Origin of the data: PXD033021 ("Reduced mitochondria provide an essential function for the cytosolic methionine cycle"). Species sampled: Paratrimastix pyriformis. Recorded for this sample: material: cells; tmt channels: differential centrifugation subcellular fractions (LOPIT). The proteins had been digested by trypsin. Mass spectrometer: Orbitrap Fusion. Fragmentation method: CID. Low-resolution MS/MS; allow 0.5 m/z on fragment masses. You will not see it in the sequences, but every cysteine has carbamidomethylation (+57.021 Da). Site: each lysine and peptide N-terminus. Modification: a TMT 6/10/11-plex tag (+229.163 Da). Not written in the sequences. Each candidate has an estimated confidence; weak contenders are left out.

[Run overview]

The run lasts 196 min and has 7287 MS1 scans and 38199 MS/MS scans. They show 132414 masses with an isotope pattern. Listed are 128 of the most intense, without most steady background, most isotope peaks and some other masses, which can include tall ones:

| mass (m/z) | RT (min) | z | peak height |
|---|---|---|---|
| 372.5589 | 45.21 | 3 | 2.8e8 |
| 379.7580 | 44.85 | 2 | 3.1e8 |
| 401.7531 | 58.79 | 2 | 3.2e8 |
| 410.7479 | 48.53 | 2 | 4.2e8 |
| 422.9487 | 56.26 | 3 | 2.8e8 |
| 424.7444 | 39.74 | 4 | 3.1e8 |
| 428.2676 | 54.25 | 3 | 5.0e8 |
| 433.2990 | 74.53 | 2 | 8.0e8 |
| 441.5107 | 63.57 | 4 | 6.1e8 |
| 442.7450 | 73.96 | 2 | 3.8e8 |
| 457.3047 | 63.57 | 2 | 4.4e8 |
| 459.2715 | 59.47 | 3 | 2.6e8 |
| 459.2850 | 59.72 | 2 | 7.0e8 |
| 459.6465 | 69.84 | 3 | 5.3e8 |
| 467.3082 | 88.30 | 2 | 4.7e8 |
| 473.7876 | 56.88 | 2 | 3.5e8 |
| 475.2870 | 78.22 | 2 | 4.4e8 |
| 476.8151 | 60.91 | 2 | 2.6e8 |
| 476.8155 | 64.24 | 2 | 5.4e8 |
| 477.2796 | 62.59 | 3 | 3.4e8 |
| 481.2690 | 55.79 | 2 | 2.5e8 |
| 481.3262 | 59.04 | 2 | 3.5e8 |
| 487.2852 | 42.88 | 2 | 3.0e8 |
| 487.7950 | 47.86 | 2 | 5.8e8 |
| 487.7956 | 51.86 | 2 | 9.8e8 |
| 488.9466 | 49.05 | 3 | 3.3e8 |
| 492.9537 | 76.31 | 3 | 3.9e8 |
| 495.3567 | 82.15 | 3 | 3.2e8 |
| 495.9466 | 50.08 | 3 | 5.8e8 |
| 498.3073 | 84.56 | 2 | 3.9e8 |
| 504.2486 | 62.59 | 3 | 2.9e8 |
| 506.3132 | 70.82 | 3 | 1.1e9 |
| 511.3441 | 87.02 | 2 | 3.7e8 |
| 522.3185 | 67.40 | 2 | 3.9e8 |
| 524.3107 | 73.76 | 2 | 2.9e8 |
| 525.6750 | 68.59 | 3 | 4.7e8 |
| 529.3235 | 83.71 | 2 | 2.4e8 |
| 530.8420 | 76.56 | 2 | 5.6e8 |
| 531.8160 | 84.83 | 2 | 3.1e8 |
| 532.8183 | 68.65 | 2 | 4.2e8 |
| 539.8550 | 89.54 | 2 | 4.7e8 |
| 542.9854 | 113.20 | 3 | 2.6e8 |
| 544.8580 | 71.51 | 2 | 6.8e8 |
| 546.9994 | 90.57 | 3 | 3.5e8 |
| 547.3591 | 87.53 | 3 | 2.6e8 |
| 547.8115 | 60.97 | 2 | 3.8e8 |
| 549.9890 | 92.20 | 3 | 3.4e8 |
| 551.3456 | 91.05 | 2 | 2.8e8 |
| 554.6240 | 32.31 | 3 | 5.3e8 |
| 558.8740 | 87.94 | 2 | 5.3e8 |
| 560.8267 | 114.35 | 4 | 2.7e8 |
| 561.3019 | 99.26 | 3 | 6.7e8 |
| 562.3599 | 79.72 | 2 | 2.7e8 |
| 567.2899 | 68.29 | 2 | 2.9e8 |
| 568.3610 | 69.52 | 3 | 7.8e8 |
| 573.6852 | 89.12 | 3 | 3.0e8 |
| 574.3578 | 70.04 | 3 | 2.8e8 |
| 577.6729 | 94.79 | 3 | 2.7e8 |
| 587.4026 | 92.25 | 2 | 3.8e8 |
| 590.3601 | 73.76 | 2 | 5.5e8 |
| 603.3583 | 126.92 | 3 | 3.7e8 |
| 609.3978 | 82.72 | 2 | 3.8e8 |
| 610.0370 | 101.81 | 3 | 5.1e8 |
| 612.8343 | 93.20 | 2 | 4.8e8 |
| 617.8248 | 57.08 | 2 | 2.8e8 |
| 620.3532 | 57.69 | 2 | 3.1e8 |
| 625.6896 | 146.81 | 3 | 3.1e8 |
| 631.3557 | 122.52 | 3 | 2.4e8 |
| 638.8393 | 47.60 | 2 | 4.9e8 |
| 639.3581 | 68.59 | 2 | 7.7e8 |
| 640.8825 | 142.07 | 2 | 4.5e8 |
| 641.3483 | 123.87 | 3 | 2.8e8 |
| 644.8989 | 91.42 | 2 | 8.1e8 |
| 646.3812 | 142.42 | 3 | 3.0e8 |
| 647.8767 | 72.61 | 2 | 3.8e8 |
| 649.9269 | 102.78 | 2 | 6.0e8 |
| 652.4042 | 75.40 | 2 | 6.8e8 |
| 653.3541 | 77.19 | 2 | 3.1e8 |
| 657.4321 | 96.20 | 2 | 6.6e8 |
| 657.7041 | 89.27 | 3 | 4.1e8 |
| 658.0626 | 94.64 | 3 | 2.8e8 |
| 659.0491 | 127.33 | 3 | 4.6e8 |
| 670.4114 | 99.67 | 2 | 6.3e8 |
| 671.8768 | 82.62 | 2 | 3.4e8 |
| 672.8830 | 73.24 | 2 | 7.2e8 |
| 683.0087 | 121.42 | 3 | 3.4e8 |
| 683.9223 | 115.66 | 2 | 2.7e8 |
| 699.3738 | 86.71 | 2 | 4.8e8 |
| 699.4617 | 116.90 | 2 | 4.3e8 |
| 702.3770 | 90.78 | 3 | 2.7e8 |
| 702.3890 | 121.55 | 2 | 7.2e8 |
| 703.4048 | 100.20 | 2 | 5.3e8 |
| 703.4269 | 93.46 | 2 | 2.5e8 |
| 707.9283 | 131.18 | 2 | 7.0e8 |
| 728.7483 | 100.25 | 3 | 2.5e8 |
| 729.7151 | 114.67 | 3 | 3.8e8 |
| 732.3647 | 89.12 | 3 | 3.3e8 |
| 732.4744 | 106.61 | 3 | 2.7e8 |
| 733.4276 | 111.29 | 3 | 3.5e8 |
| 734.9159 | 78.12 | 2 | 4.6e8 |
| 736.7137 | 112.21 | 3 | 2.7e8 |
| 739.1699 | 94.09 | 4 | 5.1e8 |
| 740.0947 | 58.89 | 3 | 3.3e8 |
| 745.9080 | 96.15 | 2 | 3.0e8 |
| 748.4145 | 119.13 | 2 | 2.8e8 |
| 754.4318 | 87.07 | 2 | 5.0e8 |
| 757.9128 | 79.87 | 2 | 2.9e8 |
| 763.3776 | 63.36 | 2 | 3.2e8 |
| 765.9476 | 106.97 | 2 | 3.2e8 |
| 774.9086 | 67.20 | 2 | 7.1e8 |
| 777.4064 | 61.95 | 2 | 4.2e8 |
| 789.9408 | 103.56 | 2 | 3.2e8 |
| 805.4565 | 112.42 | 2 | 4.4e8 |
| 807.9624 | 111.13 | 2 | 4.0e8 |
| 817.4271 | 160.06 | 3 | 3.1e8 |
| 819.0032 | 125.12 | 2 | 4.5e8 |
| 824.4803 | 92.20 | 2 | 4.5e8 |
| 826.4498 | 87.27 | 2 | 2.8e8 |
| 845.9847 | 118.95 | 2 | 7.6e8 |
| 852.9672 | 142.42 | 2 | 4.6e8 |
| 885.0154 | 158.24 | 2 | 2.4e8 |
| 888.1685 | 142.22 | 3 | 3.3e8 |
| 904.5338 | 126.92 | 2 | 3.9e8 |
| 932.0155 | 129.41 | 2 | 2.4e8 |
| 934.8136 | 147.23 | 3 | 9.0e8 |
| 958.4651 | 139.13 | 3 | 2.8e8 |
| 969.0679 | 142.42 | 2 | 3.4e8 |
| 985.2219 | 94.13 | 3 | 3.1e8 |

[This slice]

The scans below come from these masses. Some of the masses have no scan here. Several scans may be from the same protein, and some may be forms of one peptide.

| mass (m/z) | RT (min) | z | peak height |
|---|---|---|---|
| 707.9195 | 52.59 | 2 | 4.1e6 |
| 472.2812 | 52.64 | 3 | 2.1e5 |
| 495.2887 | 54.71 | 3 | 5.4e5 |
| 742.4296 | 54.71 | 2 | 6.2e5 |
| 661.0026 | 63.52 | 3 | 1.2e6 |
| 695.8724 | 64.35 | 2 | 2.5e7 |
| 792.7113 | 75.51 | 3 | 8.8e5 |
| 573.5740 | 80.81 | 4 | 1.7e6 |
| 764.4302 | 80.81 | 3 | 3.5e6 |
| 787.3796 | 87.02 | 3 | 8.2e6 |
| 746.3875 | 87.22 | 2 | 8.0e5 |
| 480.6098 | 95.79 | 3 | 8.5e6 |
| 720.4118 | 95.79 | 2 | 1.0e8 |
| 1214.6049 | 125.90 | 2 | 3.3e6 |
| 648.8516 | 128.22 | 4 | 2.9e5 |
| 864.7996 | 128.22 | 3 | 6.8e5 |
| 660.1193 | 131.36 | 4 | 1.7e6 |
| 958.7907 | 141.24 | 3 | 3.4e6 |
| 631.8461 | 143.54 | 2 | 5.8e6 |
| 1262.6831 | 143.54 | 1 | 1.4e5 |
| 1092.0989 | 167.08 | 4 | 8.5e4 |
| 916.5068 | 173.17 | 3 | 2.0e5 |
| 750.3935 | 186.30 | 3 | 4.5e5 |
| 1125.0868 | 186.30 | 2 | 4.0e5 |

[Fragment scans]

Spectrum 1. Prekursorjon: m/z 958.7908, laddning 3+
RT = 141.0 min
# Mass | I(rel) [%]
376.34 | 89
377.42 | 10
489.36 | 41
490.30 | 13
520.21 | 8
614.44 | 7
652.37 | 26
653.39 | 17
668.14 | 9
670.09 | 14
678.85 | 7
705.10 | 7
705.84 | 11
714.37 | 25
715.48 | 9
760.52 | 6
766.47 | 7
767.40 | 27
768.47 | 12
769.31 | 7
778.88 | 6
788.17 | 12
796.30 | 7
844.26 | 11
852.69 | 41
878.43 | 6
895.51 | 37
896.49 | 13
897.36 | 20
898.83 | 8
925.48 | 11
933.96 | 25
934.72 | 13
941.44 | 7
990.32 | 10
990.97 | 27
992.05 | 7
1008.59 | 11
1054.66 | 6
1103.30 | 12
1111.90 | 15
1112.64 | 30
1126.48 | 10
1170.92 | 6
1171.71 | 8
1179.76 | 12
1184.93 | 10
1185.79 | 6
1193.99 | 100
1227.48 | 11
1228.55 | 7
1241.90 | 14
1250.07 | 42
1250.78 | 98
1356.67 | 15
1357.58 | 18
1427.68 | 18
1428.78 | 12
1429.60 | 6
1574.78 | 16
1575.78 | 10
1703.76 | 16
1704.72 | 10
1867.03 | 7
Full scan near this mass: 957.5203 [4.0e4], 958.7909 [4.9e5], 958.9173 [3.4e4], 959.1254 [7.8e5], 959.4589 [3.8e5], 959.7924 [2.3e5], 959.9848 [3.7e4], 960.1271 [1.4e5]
Peak identities: none
Best hit: unknown

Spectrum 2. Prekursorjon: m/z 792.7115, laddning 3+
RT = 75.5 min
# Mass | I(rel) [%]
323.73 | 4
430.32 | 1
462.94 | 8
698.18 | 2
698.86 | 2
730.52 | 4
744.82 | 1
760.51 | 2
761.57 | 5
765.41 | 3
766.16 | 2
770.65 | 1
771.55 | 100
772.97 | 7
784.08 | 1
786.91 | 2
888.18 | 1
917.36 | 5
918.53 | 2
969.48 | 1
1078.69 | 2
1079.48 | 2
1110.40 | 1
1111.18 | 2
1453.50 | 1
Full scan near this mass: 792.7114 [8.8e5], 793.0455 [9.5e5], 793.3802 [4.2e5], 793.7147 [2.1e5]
Peak identities: 323.73 = y3(2+) | 761.57 = y4 | 462.94 = y5(2+) | 730.52 = y10(2+) | 917.36 = b6 | 786.91 = prec-H2O(3+) | 918.53 = b6+i
Best hit: WGEAEDVSM[+15.9949]SDYDNKR
How sure: 0.90
From: Polymer-forming cytoskeletal family protein (PAPYR_5261, A0ABQ8UQI2)

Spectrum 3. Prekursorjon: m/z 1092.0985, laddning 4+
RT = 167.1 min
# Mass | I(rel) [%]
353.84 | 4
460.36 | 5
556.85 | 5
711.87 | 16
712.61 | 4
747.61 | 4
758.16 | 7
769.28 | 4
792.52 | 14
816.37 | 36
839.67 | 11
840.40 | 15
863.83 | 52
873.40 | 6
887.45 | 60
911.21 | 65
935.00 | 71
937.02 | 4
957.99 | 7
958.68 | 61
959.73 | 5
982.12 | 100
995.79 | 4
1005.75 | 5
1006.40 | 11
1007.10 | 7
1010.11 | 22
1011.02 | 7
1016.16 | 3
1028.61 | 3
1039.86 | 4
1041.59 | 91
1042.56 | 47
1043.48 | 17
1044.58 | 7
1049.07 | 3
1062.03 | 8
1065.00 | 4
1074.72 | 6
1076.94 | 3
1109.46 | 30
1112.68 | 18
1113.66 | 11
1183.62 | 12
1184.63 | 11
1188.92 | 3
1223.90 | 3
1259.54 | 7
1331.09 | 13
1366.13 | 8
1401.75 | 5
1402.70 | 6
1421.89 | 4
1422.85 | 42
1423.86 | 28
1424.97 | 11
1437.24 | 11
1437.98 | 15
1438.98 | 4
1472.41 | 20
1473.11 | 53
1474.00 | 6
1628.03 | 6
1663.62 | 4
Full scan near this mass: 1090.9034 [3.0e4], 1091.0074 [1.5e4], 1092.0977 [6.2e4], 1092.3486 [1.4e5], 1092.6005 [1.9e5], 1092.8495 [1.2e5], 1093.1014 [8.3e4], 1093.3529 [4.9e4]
Peak identities: 873.40 = y6 | 1041.59 = y8 | 1112.68 = y9 | 556.85 = y9(2+) | 1183.62 = y10 | 1422.85 = y13 | 711.87 = y13(2+) | 747.61 = y14(2+) | 758.16 = b10(2+) | 1223.90 = b20(2+) | 1259.54 = b21(2+) | 1366.13 = b24(2+) | 1437.24 = b26(2+) | 1472.41 = b27(2+) | 1042.56 = y8+i | 1113.66 = y9+i | 1184.63 = y10+i | 1423.86 = y13+i
Best hit: KGFEGLPDLVSGLNFEAAAAAAAAAAAPAAAAPAPAAEEK
How sure: 0.90
From: Nascent polypeptide-associated complex subunit beta (PAPYR_10044, A0ABQ8U6W8)

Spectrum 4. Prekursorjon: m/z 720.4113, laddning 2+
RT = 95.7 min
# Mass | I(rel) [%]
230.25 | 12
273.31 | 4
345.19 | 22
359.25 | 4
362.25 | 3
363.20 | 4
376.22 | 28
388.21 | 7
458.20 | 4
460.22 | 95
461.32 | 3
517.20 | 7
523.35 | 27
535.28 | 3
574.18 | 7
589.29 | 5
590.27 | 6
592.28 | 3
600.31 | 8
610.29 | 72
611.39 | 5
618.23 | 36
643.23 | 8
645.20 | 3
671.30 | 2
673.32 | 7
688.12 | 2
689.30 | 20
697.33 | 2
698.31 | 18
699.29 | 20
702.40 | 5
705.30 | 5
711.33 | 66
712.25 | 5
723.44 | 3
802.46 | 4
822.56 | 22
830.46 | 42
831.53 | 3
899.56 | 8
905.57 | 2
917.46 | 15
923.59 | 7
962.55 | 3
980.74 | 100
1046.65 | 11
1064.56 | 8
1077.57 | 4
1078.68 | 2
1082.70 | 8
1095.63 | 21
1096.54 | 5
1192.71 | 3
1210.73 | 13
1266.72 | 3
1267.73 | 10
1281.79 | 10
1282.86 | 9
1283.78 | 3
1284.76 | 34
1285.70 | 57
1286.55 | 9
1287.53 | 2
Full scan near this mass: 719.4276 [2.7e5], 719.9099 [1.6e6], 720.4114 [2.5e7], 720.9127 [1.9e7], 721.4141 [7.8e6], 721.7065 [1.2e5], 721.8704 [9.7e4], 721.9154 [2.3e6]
Peak identities: 376.22 = y1 | 523.35 = y2 | 610.29 = y3 | 723.44 = y4 | 362.25 = y4(2+) | 822.56 = y5 | 923.59 = y6 | 980.74 = y7 | 1095.63 = y8 | 345.19 = b1 | 460.22 = b2 | 517.20 = b3 | 618.23 = b4 | 830.46 = b6 | 917.46 = b7 | 1064.56 = b8 | 359.25 = y1-NH3 | 592.28 = y3-H2O | 905.57 = y6-H2O | 962.55 = y7-H2O | 1077.57 = y8-H2O | 600.31 = b4-H2O | 699.29 = b5-H2O | 899.56 = b7-H2O | 1046.65 = b8-H2O | 590.27 = a4 | 689.30 = a5 | 802.46 = a6 | 711.33 = prec-H2O(2+) | 461.32 = b2+i | 611.39 = y3+i | 831.53 = b6+i | 1096.54 = y8+i
Best hit: DDGTVISFK
How sure: 0.99
From: Nascent polypeptide-associated complex subunit beta (PAPYR_10044, A0ABQ8U6W8)

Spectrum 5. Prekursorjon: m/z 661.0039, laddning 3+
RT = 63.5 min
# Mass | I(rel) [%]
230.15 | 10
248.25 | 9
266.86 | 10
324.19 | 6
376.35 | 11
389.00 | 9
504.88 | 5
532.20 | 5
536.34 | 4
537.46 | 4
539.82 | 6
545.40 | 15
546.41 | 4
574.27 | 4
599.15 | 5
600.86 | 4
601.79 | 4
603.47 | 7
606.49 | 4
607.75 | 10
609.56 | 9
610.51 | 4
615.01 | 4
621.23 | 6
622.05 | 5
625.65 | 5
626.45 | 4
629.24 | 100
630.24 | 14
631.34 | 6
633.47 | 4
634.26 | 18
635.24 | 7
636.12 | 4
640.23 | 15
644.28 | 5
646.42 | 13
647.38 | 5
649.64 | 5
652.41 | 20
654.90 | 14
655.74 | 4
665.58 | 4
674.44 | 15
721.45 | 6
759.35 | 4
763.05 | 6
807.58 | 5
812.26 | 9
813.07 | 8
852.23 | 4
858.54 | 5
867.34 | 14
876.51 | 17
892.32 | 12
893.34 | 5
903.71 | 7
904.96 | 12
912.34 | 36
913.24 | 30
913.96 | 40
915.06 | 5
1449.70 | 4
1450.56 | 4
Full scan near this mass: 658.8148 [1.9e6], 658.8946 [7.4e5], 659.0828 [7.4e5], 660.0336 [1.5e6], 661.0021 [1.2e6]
Peak identities: 376.35 = y1 | 532.20 = y2 | 266.86 = y2(2+) | 324.19 = y3(2+) | 389.00 = y4(2+) | 545.40 = y7(2+) | 609.56 = y8(2+) | 674.44 = y9(2+) | 634.26 = b4 | 892.32 = b6 | 603.47 = b9(2+) | 1449.70 = b11 | 629.24 = y3-H2O | 759.35 = y4-NH3 | 654.90 = prec-H2O(3+) | 630.24 = y3-H2O+i | 635.24 = b4+i | 893.34 = b6+i
Best hit: GMTDEELAEEDRK
How sure: 0.99
From: Microfibrillar-associated protein 1 (PAPYR_4152, A0ABQ8UKL8)

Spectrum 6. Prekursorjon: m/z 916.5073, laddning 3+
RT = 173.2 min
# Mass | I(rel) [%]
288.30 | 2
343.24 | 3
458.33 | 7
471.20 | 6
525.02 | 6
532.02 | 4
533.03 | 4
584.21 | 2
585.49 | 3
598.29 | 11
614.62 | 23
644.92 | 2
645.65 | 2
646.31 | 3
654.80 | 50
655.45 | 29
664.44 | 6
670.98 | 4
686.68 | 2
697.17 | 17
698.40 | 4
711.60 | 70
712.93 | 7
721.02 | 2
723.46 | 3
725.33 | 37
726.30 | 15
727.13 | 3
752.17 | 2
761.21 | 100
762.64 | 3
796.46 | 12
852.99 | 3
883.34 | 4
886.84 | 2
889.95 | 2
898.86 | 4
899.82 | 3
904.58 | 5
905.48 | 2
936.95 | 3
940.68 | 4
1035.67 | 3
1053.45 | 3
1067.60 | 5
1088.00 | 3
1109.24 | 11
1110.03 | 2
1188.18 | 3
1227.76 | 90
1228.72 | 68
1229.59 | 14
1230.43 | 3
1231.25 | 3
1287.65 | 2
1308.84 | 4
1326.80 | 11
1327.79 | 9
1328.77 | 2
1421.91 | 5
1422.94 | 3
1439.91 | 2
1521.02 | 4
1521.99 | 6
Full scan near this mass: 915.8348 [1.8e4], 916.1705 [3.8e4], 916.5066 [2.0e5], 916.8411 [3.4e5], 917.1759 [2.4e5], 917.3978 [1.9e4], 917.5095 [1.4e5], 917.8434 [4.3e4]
Peak identities: 288.30 = y2 | 1227.76 = y11 | 614.62 = y11(2+) | 1326.80 = y12 | 1439.91 = y13 | 343.24 = b1 | 458.33 = b2 | 725.33 = b5 | 1067.60 = b9 | 598.29 = b10(2+) | 1308.84 = b11 | 1421.91 = b12 | 711.60 = b12(2+) | 1521.02 = b13 | 761.21 = b13(2+) | 654.80 = b11(2+) or y12-H2O(2+) | 726.30 = b5+i | 1228.72 = y11+i | 1327.79 = y12+i | 1422.94 = b12+i
Best hit: IDPGLPSSAQLLVPDGEALLEDLR
How sure: 0.90
From: Uncharacterized protein (PAPYR_2600, A0ABQ8UQL9)

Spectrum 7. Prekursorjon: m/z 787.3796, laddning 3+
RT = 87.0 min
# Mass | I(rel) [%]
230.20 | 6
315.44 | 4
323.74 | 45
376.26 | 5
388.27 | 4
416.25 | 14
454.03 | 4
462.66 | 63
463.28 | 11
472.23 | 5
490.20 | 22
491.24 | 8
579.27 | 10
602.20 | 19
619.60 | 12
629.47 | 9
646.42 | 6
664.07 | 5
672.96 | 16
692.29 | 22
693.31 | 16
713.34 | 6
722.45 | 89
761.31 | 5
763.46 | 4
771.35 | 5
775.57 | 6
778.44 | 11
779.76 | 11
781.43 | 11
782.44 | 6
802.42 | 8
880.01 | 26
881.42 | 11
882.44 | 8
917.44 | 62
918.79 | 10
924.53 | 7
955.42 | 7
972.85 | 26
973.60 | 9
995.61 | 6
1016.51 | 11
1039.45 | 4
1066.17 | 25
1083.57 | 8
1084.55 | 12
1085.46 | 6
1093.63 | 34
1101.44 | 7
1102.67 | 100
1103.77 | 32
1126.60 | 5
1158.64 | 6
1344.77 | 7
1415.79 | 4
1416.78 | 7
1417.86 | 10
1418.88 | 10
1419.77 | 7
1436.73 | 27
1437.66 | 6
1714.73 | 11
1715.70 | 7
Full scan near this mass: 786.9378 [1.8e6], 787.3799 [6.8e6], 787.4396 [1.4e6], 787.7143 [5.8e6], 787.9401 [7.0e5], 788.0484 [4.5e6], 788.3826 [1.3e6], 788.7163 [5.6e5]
Against scan 2, the neutral mass is about 16.00 Da lighter. Recurring here: scan 2's b6, y3(2+), y4 and y5(2+). Shifted by that mass, divided by the ion's charge: that scan's y10(2+) to 722.45.
Peak identities: 646.42 = y3 | 323.74 = y3(2+) | 761.31 = y4 | 924.53 = y5 | 462.66 = y5(2+) | 1039.45 = y6 | 1126.60 = y7 | 1344.77 = y9 | 672.96 = y9(2+) | 722.45 = y10(2+) | 779.76 = y11(2+) | 880.01 = y13(2+) | 972.85 = y15(2+) | 416.25 = b1 | 602.20 = b3 | 802.42 = b5 | 917.44 = b6 | 1016.51 = b7 | 1436.73 = b11 | 1714.73 = b13 | 1093.63 = b15(2+) | 664.07 = y9-H2O(2+) | 713.34 = y10-H2O(2+) | 1084.55 = b15-H2O(2+) | 388.27 = a1 | 629.47 = y8(2+) or y3-NH3 | 781.43 = prec-H2O(3+) | 1437.66 = b11+i | 1715.70 = b13+i
Best hit: WGEAEDVSMSDYDNKR
How sure: 0.99
From: Polymer-forming cytoskeletal family protein (PAPYR_5261, A0ABQ8UQI2)

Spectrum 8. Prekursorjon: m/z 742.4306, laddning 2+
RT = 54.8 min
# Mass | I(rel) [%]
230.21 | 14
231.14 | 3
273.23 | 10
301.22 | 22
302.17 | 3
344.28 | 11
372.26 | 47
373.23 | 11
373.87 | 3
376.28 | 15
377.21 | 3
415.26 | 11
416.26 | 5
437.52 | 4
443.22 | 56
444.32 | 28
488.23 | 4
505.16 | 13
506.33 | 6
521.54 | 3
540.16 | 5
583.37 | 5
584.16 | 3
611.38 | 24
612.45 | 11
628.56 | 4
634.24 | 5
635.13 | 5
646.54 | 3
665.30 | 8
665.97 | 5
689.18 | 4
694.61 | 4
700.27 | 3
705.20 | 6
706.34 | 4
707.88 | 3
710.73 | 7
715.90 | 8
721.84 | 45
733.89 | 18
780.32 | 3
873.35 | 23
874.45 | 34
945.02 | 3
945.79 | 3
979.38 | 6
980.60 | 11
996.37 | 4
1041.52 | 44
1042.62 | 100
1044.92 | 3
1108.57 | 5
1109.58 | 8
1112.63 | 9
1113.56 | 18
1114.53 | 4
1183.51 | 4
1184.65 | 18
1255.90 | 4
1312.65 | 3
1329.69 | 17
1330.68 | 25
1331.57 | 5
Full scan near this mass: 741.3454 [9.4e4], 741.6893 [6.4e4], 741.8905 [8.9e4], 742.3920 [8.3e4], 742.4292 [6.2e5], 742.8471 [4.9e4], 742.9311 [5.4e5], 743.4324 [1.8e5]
Relative to scan 3, this peptide measures about 2881.52 Da lighter. Shared peaks include that scan's y6, y8 and y9.
Peak identities: 376.28 = y1 | 505.16 = y2 | 634.24 = y3 | 873.35 = y6 | 1041.52 = y8 | 521.54 = y8(2+) | 1112.63 = y9 | 301.22 = b1 | 372.26 = b2 | 443.22 = b3 | 611.38 = b5 | 1108.57 = b10 | 488.23 = y2-NH3 | 273.23 = a1 | 344.28 = a2 | 415.26 = a3 | 373.23 = b2+i | 377.21 = y1+i | 506.33 = y2+i | 612.45 = b5+i
Best hit: AAAPAPAAEEK
How sure: 0.99
From: Nascent polypeptide-associated complex subunit beta (PAPYR_10044, A0ABQ8U6W8)

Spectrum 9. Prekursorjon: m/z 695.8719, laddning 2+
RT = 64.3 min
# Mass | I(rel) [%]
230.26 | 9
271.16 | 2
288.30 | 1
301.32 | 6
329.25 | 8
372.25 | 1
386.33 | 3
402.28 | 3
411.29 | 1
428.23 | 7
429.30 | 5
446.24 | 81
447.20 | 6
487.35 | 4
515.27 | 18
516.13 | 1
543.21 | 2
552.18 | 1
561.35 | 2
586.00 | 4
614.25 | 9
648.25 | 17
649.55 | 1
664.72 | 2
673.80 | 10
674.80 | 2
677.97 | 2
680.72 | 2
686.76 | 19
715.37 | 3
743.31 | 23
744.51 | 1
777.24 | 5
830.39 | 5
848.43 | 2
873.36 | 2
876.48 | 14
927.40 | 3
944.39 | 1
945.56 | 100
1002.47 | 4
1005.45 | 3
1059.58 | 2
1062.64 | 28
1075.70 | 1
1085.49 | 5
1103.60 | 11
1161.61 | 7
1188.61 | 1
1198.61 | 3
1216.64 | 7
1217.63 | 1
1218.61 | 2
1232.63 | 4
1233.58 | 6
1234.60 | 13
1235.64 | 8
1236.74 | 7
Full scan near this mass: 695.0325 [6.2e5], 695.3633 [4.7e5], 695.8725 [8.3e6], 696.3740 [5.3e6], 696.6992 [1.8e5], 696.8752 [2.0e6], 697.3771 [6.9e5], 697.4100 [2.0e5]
Peak identities: 446.24 = y4 | 561.35 = y5 | 648.25 = y6 | 777.24 = y7 | 876.48 = y8 | 1005.45 = y9 | 1062.64 = y10 | 329.25 = b1 | 386.33 = b2 | 515.27 = b3 | 614.25 = b4 | 743.31 = b5 | 830.39 = b6 | 945.56 = b7 | 1002.47 = b8 | 1103.60 = b9 | 1216.64 = b10 | 428.23 = y4-H2O | 543.21 = y5-H2O | 927.40 = b7-H2O | 1085.49 = b9-H2O | 1198.61 = b10-H2O | 301.32 = a1 | 487.35 = a3 | 715.37 = a5 | 686.76 = prec-H2O(2+) | 447.20 = y4+i | 516.13 = b3+i | 744.51 = b5+i | 1217.63 = b10+i
Best hit: VGEVESDGTIR
How sure: 0.99
From: Polymer-forming cytoskeletal family protein (PAPYR_5261, A0ABQ8UQI2)

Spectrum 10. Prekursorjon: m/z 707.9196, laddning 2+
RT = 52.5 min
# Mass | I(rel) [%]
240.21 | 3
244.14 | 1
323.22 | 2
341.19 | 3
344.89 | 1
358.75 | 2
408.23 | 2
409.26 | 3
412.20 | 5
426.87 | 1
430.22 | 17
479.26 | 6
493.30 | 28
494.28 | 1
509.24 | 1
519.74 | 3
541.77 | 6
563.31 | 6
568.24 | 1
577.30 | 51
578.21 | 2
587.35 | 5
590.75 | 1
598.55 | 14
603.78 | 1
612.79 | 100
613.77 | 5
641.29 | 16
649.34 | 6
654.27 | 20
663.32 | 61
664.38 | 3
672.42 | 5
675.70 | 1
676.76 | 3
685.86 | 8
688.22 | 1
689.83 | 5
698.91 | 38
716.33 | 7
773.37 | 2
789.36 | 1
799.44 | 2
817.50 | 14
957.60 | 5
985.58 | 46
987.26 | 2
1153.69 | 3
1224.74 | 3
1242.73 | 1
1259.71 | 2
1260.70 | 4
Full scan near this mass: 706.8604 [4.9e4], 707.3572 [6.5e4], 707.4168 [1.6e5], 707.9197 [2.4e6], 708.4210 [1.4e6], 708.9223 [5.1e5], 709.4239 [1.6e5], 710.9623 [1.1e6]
Peak identities: 430.22 = y5 | 598.55 = y7 | 587.35 = b1 | 716.33 = b2 | 817.50 = b3 | 985.58 = b5 | 493.30 = b5(2+) | 541.77 = b6(2+) | 1153.69 = b7 | 577.30 = b7(2+) | 1224.74 = b8 | 612.79 = b8(2+) | 663.32 = b9(2+) | 412.20 = y5-H2O | 799.44 = b3-H2O | 654.27 = b9-H2O(2+) | 957.60 = a5 | 698.91 = prec-H2O(2+)
Best hit: KETPAPAATA
How sure: 0.99
From: Nascent polypeptide-associated complex subunit beta (PAPYR_10044, A0ABQ8U6W8)

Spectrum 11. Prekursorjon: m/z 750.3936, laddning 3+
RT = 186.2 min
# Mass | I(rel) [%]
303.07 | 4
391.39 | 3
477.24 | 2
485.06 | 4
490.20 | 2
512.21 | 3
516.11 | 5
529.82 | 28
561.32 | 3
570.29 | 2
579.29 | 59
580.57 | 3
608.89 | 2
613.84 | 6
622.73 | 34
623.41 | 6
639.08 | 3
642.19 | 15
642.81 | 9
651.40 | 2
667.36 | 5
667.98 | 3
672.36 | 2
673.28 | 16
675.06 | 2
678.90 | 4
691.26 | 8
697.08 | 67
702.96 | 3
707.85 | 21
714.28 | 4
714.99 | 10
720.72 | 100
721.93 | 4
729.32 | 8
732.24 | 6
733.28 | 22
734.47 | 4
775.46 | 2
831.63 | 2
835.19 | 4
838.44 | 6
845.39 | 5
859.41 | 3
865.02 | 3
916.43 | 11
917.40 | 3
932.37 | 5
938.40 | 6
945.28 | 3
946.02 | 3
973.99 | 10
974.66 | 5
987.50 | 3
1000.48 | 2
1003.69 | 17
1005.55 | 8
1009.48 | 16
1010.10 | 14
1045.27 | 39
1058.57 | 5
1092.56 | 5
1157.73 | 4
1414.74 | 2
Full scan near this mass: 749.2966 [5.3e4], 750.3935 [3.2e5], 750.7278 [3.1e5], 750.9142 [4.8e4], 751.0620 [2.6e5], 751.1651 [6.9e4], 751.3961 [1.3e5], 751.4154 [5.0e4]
Peak identities: 303.07 = y4 | 1005.55 = y11 | 1092.56 = y12 | 733.28 = b5 | 1058.57 = b8 | 529.82 = b8(2+) | 1157.73 = b9 | 579.29 = b9(2+) | 622.73 = b10(2+) | 651.40 = b11(2+) | 1414.74 = b12 | 707.85 = b12(2+) | 838.44 = b14(2+) | 973.99 = b17(2+) | 1009.48 = b18(2+) | 1045.27 = b19(2+) | 987.50 = y11-H2O | 642.19 = b11-H2O(2+) | 734.47 = b5+i
Best hit: GFEGLPDLVSGLNFEAAAAAA
How sure: 0.90
From: Nascent polypeptide-associated complex subunit beta (PAPYR_10044, A0ABQ8U6W8)

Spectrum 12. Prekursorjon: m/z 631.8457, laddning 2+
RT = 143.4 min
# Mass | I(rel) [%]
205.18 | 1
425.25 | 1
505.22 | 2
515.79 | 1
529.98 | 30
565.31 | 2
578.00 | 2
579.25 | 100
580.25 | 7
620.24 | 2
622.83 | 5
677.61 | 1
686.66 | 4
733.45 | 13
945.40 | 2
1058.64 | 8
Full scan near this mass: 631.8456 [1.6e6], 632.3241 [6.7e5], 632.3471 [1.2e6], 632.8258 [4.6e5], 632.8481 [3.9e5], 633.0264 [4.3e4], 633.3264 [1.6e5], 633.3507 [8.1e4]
Peak identities: 205.18 = y2 | 529.98 = y5 | 620.24 = b4 | 733.45 = b5 | 945.40 = b7 | 1058.64 = b8 | 622.83 = prec-H2O(2+)
Best hit: GFEGLPDLVS
How sure: 0.90
From: Nascent polypeptide-associated complex subunit beta (PAPYR_10044, A0ABQ8U6W8)

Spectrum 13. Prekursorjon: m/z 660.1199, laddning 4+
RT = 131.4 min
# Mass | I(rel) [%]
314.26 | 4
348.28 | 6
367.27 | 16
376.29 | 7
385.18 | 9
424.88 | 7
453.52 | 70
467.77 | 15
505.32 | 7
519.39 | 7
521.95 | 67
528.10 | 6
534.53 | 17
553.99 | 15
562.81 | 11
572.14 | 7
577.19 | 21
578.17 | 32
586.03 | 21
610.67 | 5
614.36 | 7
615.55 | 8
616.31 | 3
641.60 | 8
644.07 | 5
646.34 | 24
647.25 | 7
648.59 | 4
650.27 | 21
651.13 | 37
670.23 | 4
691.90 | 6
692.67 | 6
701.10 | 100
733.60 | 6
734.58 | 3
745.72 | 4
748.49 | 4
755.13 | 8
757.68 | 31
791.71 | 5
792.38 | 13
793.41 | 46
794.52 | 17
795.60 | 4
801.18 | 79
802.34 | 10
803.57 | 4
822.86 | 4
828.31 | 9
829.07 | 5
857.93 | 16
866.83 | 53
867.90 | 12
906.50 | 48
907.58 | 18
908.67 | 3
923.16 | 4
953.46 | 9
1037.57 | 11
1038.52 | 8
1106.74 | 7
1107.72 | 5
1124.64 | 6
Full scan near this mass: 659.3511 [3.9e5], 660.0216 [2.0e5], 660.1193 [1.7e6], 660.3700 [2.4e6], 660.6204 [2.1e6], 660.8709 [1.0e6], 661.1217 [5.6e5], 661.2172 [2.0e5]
Peak identities: 376.29 = y1 | 733.60 = y2 | 367.27 = y2(2+) | 424.88 = y3(2+) | 453.52 = y4(2+) | 521.95 = y5(2+) | 586.03 = y6(2+) | 650.27 = y7(2+) | 701.10 = y8(2+) | 467.77 = y8(3+) | 757.68 = y9(2+) | 801.18 = y10(2+) | 534.53 = y10(3+) | 578.17 = y11(3+) | 923.16 = y12(2+) | 646.34 = b4 | 793.41 = b5 | 906.50 = b6 | 1037.57 = b7 | 1124.64 = b8 | 562.81 = b8(2+) | 953.46 = b15(2+) | 553.99 = b8-H2O(2+) | 866.83 = b13(2+) or y11(2+) | 647.25 = b4+i | 794.52 = b5+i | 907.58 = b6+i | 1038.52 = b7+i
Best hit: SLTDFLMSLTQ[+0.9840]QHGDKK
How sure: 0.75
Not ruled out: SLTDFLMSLTQQ[+0.9840]HGDKK (0.20)
Positional isomers that this scan does not fully resolve.
From: Nascent polypeptide-associated complex subunit beta (PAPYR_10044, A0ABQ8U6W8)

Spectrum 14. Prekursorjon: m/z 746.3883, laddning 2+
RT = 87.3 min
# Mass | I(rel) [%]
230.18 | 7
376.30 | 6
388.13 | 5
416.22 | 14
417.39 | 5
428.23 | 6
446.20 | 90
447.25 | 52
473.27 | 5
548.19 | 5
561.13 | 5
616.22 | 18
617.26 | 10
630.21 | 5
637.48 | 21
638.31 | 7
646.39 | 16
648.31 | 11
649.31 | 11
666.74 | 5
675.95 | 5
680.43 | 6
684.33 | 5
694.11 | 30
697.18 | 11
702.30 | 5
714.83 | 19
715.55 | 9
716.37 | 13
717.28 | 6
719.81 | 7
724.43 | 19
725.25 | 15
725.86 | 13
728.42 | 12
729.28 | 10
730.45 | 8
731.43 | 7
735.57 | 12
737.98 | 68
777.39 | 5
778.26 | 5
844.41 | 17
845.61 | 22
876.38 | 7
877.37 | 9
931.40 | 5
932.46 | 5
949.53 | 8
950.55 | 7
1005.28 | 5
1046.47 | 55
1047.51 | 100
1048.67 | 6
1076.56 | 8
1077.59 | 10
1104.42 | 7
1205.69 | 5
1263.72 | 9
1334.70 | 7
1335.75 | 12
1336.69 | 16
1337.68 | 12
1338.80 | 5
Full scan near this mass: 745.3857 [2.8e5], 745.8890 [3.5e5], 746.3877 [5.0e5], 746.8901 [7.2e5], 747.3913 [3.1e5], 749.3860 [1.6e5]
Peak identities: 446.20 = y4 | 561.13 = y5 | 648.31 = y6 | 777.39 = y7 | 876.38 = y8 | 1076.56 = y10 | 416.22 = b1 | 616.22 = b3 | 715.55 = b4 | 844.41 = b5 | 931.40 = b6 | 1046.47 = b7 | 428.23 = y4-H2O | 630.21 = y6-H2O | 388.13 = a1 | 417.39 = b1+i
Best hit: WAEVESDGTIR
How sure: 0.99
From: Polymer-forming cytoskeletal family protein (PAPYR_5261, A0ABQ8UQI2)

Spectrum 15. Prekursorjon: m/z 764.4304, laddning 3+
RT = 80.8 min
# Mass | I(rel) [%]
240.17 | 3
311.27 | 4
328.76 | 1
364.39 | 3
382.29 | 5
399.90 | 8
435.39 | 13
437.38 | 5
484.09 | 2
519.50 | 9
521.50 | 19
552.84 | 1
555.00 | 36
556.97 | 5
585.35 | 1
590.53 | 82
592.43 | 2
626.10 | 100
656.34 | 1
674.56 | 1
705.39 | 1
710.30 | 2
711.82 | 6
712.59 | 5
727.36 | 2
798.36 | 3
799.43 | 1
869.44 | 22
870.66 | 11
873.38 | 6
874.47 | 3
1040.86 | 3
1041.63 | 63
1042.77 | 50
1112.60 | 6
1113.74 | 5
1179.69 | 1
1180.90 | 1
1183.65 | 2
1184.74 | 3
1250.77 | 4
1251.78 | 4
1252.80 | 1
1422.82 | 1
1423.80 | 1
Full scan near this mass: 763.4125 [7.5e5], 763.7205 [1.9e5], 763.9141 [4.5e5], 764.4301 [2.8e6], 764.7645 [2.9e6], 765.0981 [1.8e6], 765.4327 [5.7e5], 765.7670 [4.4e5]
Relative to scan 8, the neutral mass is about 807.42 Da heavier. Shared peaks include that scan's y6, y8, y8(2+) and y9. Shifted by that mass: that scan's b2 to 1179.69 (b13 here), b3 to 1250.77 (b14 here), y1 to 1183.65 (y10 here).
Peak identities: 705.39 = y4 | 873.38 = y6 | 437.38 = y6(2+) | 1041.63 = y8 | 521.50 = y8(2+) | 1112.60 = y9 | 556.97 = y9(2+) | 1183.65 = y10 | 592.43 = y10(2+) | 1422.82 = y13 | 711.82 = y13(2+) | 585.35 = b5 | 656.34 = b6 | 798.36 = b8 | 399.90 = b8(2+) | 869.44 = b9 | 435.39 = b9(2+) | 519.50 = b11(2+) | 555.00 = b12(2+) | 1179.69 = b13 | 590.53 = b13(2+) | 1250.77 = b14 | 626.10 = b14(2+) | 799.43 = b8+i | 874.47 = y6+i | 1042.77 = y8+i | 1113.74 = y9+i | 1423.80 = y13+i
Best hit: AAAAAAAAAPAAAAPAPAAEEK
How sure: 0.90
From: Nascent polypeptide-associated complex subunit beta (PAPYR_10044, A0ABQ8U6W8)

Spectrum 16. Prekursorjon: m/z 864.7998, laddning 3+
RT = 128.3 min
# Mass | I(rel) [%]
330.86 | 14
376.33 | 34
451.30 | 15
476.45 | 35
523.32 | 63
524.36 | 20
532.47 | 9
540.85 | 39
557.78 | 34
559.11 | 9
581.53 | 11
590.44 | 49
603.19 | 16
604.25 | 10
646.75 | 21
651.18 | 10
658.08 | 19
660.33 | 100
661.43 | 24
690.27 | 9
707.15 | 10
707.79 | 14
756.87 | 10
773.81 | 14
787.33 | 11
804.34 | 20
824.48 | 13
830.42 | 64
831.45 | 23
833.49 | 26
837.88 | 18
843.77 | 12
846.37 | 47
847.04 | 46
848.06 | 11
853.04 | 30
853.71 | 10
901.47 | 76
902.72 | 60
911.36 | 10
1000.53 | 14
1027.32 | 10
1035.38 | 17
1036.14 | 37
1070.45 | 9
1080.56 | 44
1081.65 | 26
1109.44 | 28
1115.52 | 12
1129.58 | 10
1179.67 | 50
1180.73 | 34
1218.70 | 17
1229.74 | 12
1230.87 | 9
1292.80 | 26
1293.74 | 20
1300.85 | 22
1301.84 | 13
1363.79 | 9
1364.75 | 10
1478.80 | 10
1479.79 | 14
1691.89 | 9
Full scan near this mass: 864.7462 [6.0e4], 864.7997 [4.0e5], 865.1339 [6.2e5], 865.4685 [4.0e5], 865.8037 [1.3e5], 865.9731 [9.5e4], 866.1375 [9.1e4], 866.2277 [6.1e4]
Peak identities: 376.33 = y1 | 523.32 = y2 | 660.33 = y3 | 330.86 = y3(2+) | 830.42 = y5 | 901.47 = y6 | 451.30 = y6(2+) | 1000.53 = y7 | 557.78 = y8(2+) | 1229.74 = y9 | 1300.85 = y10 | 651.18 = y10(2+) | 707.79 = y11(2+) | 756.87 = y12(2+) | 603.19 = b4 | 690.27 = b5 | 804.34 = b6 | 476.45 = b7(2+) | 1080.56 = b8 | 540.85 = b8(2+) | 1179.67 = b9 | 590.44 = b9(2+) | 1292.80 = b10 | 646.75 = b10(2+) | 1363.79 = b11 | 1478.80 = b12 | 1691.89 = b14 | 846.37 = b14(2+) | 1035.38 = b18(2+) | 1109.44 = b19(2+) | 787.33 = b6-NH3 | 524.36 = y2+i | 661.43 = y3+i | 831.45 = y5+i | 1180.73 = b9+i | 1230.87 = y9+i | 1293.74 = b10+i | 1301.84 = y10+i | 1364.75 = b11+i
Best hit: SNATSNFEVIADNVAGLHFK
How sure: 0.99
From: Cilia- and flagella-associated protein 299 (PAPYR_331, A0ABQ8UVF4)

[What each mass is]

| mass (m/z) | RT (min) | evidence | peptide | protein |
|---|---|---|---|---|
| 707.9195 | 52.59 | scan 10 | KETPAPAATA | Nascent polypeptide-associated complex subunit beta (A0ABQ8U6W8) |
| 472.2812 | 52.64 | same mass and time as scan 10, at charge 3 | KETPAPAATA | Nascent polypeptide-associated complex subunit beta (A0ABQ8U6W8) |
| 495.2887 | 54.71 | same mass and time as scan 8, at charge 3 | AAAPAPAAEEK | Nascent polypeptide-associated complex subunit beta (A0ABQ8U6W8) |
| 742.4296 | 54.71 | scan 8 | AAAPAPAAEEK | Nascent polypeptide-associated complex subunit beta (A0ABQ8U6W8) |
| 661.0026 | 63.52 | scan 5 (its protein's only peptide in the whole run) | GMTDEELAEEDRK | Microfibrillar-associated protein 1 (A0ABQ8UKL8) (rests on one peptide) |
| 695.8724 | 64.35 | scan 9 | VGEVESDGTIR | Polymer-forming cytoskeletal family protein (A0ABQ8UQI2) |
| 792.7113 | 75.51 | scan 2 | WGEAEDVSM[+15.9949]SDYDNKR | Polymer-forming cytoskeletal family protein (A0ABQ8UQI2) |
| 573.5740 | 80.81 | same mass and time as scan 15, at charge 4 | AAAAAAAAAPAAAAPAPAAEEK | Nascent polypeptide-associated complex subunit beta (A0ABQ8U6W8) |
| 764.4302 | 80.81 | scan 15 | AAAAAAAAAPAAAAPAPAAEEK | Nascent polypeptide-associated complex subunit beta (A0ABQ8U6W8) |
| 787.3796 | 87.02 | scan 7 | WGEAEDVSMSDYDNKR | Polymer-forming cytoskeletal family protein (A0ABQ8UQI2) |
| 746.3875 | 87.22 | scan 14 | WAEVESDGTIR | Polymer-forming cytoskeletal family protein (A0ABQ8UQI2) |
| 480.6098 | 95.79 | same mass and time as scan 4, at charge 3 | DDGTVISFK | Nascent polypeptide-associated complex subunit beta (A0ABQ8U6W8) |
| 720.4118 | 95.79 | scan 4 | DDGTVISFK | Nascent polypeptide-associated complex subunit beta (A0ABQ8U6W8) |
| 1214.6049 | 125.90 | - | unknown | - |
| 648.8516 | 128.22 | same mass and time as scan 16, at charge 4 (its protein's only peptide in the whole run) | SNATSNFEVIADNVAGLHFK | Cilia- and flagella-associated protein 299 (A0ABQ8UVF4) (rests on one peptide) |
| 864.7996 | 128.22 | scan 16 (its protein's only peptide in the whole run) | SNATSNFEVIADNVAGLHFK | Cilia- and flagella-associated protein 299 (A0ABQ8UVF4) (rests on one peptide) |
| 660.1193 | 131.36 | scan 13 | SLTDFLMSLTQ[+0.9840]QHGDKK (site uncertain) | Nascent polypeptide-associated complex subunit beta (A0ABQ8U6W8) |
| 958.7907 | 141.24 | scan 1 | unknown | - |
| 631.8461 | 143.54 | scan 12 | GFEGLPDLVS | Nascent polypeptide-associated complex subunit beta (A0ABQ8U6W8) |
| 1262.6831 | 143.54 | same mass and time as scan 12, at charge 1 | GFEGLPDLVS | Nascent polypeptide-associated complex subunit beta (A0ABQ8U6W8) |
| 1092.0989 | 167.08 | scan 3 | KGFEGLPDLVSGLNFEAAAAAAAAAAAPAAAAPAPAAEEK | Nascent polypeptide-associated complex subunit beta (A0ABQ8U6W8) |
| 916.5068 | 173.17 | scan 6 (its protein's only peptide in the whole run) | IDPGLPSSAQLLVPDGEALLEDLR | Uncharacterized protein (A0ABQ8UQL9) (rests on one peptide) |
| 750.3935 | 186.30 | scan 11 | GFEGLPDLVSGLNFEAAAAAA | Nascent polypeptide-associated complex subunit beta (A0ABQ8U6W8) |
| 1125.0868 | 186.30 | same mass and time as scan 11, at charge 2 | GFEGLPDLVSGLNFEAAAAAA | Nascent polypeptide-associated complex subunit beta (A0ABQ8U6W8) |

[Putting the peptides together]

- Scans 2, 7, 9 and 14: 3 peptides of Polymer-forming cytoskeletal family protein (PAPYR_5261, A0ABQ8UQI2). These scans cover residues 12-22, 44-54 and 92-107 of its 122 residues.
- Scans 3, 4, 8, 10, 11, 12, 13 and 15: 8 peptides of Nascent polypeptide-associated complex subunit beta (PAPYR_10044, A0ABQ8U6W8). These scans cover residues 68-76 and 99-164 of its 164 residues.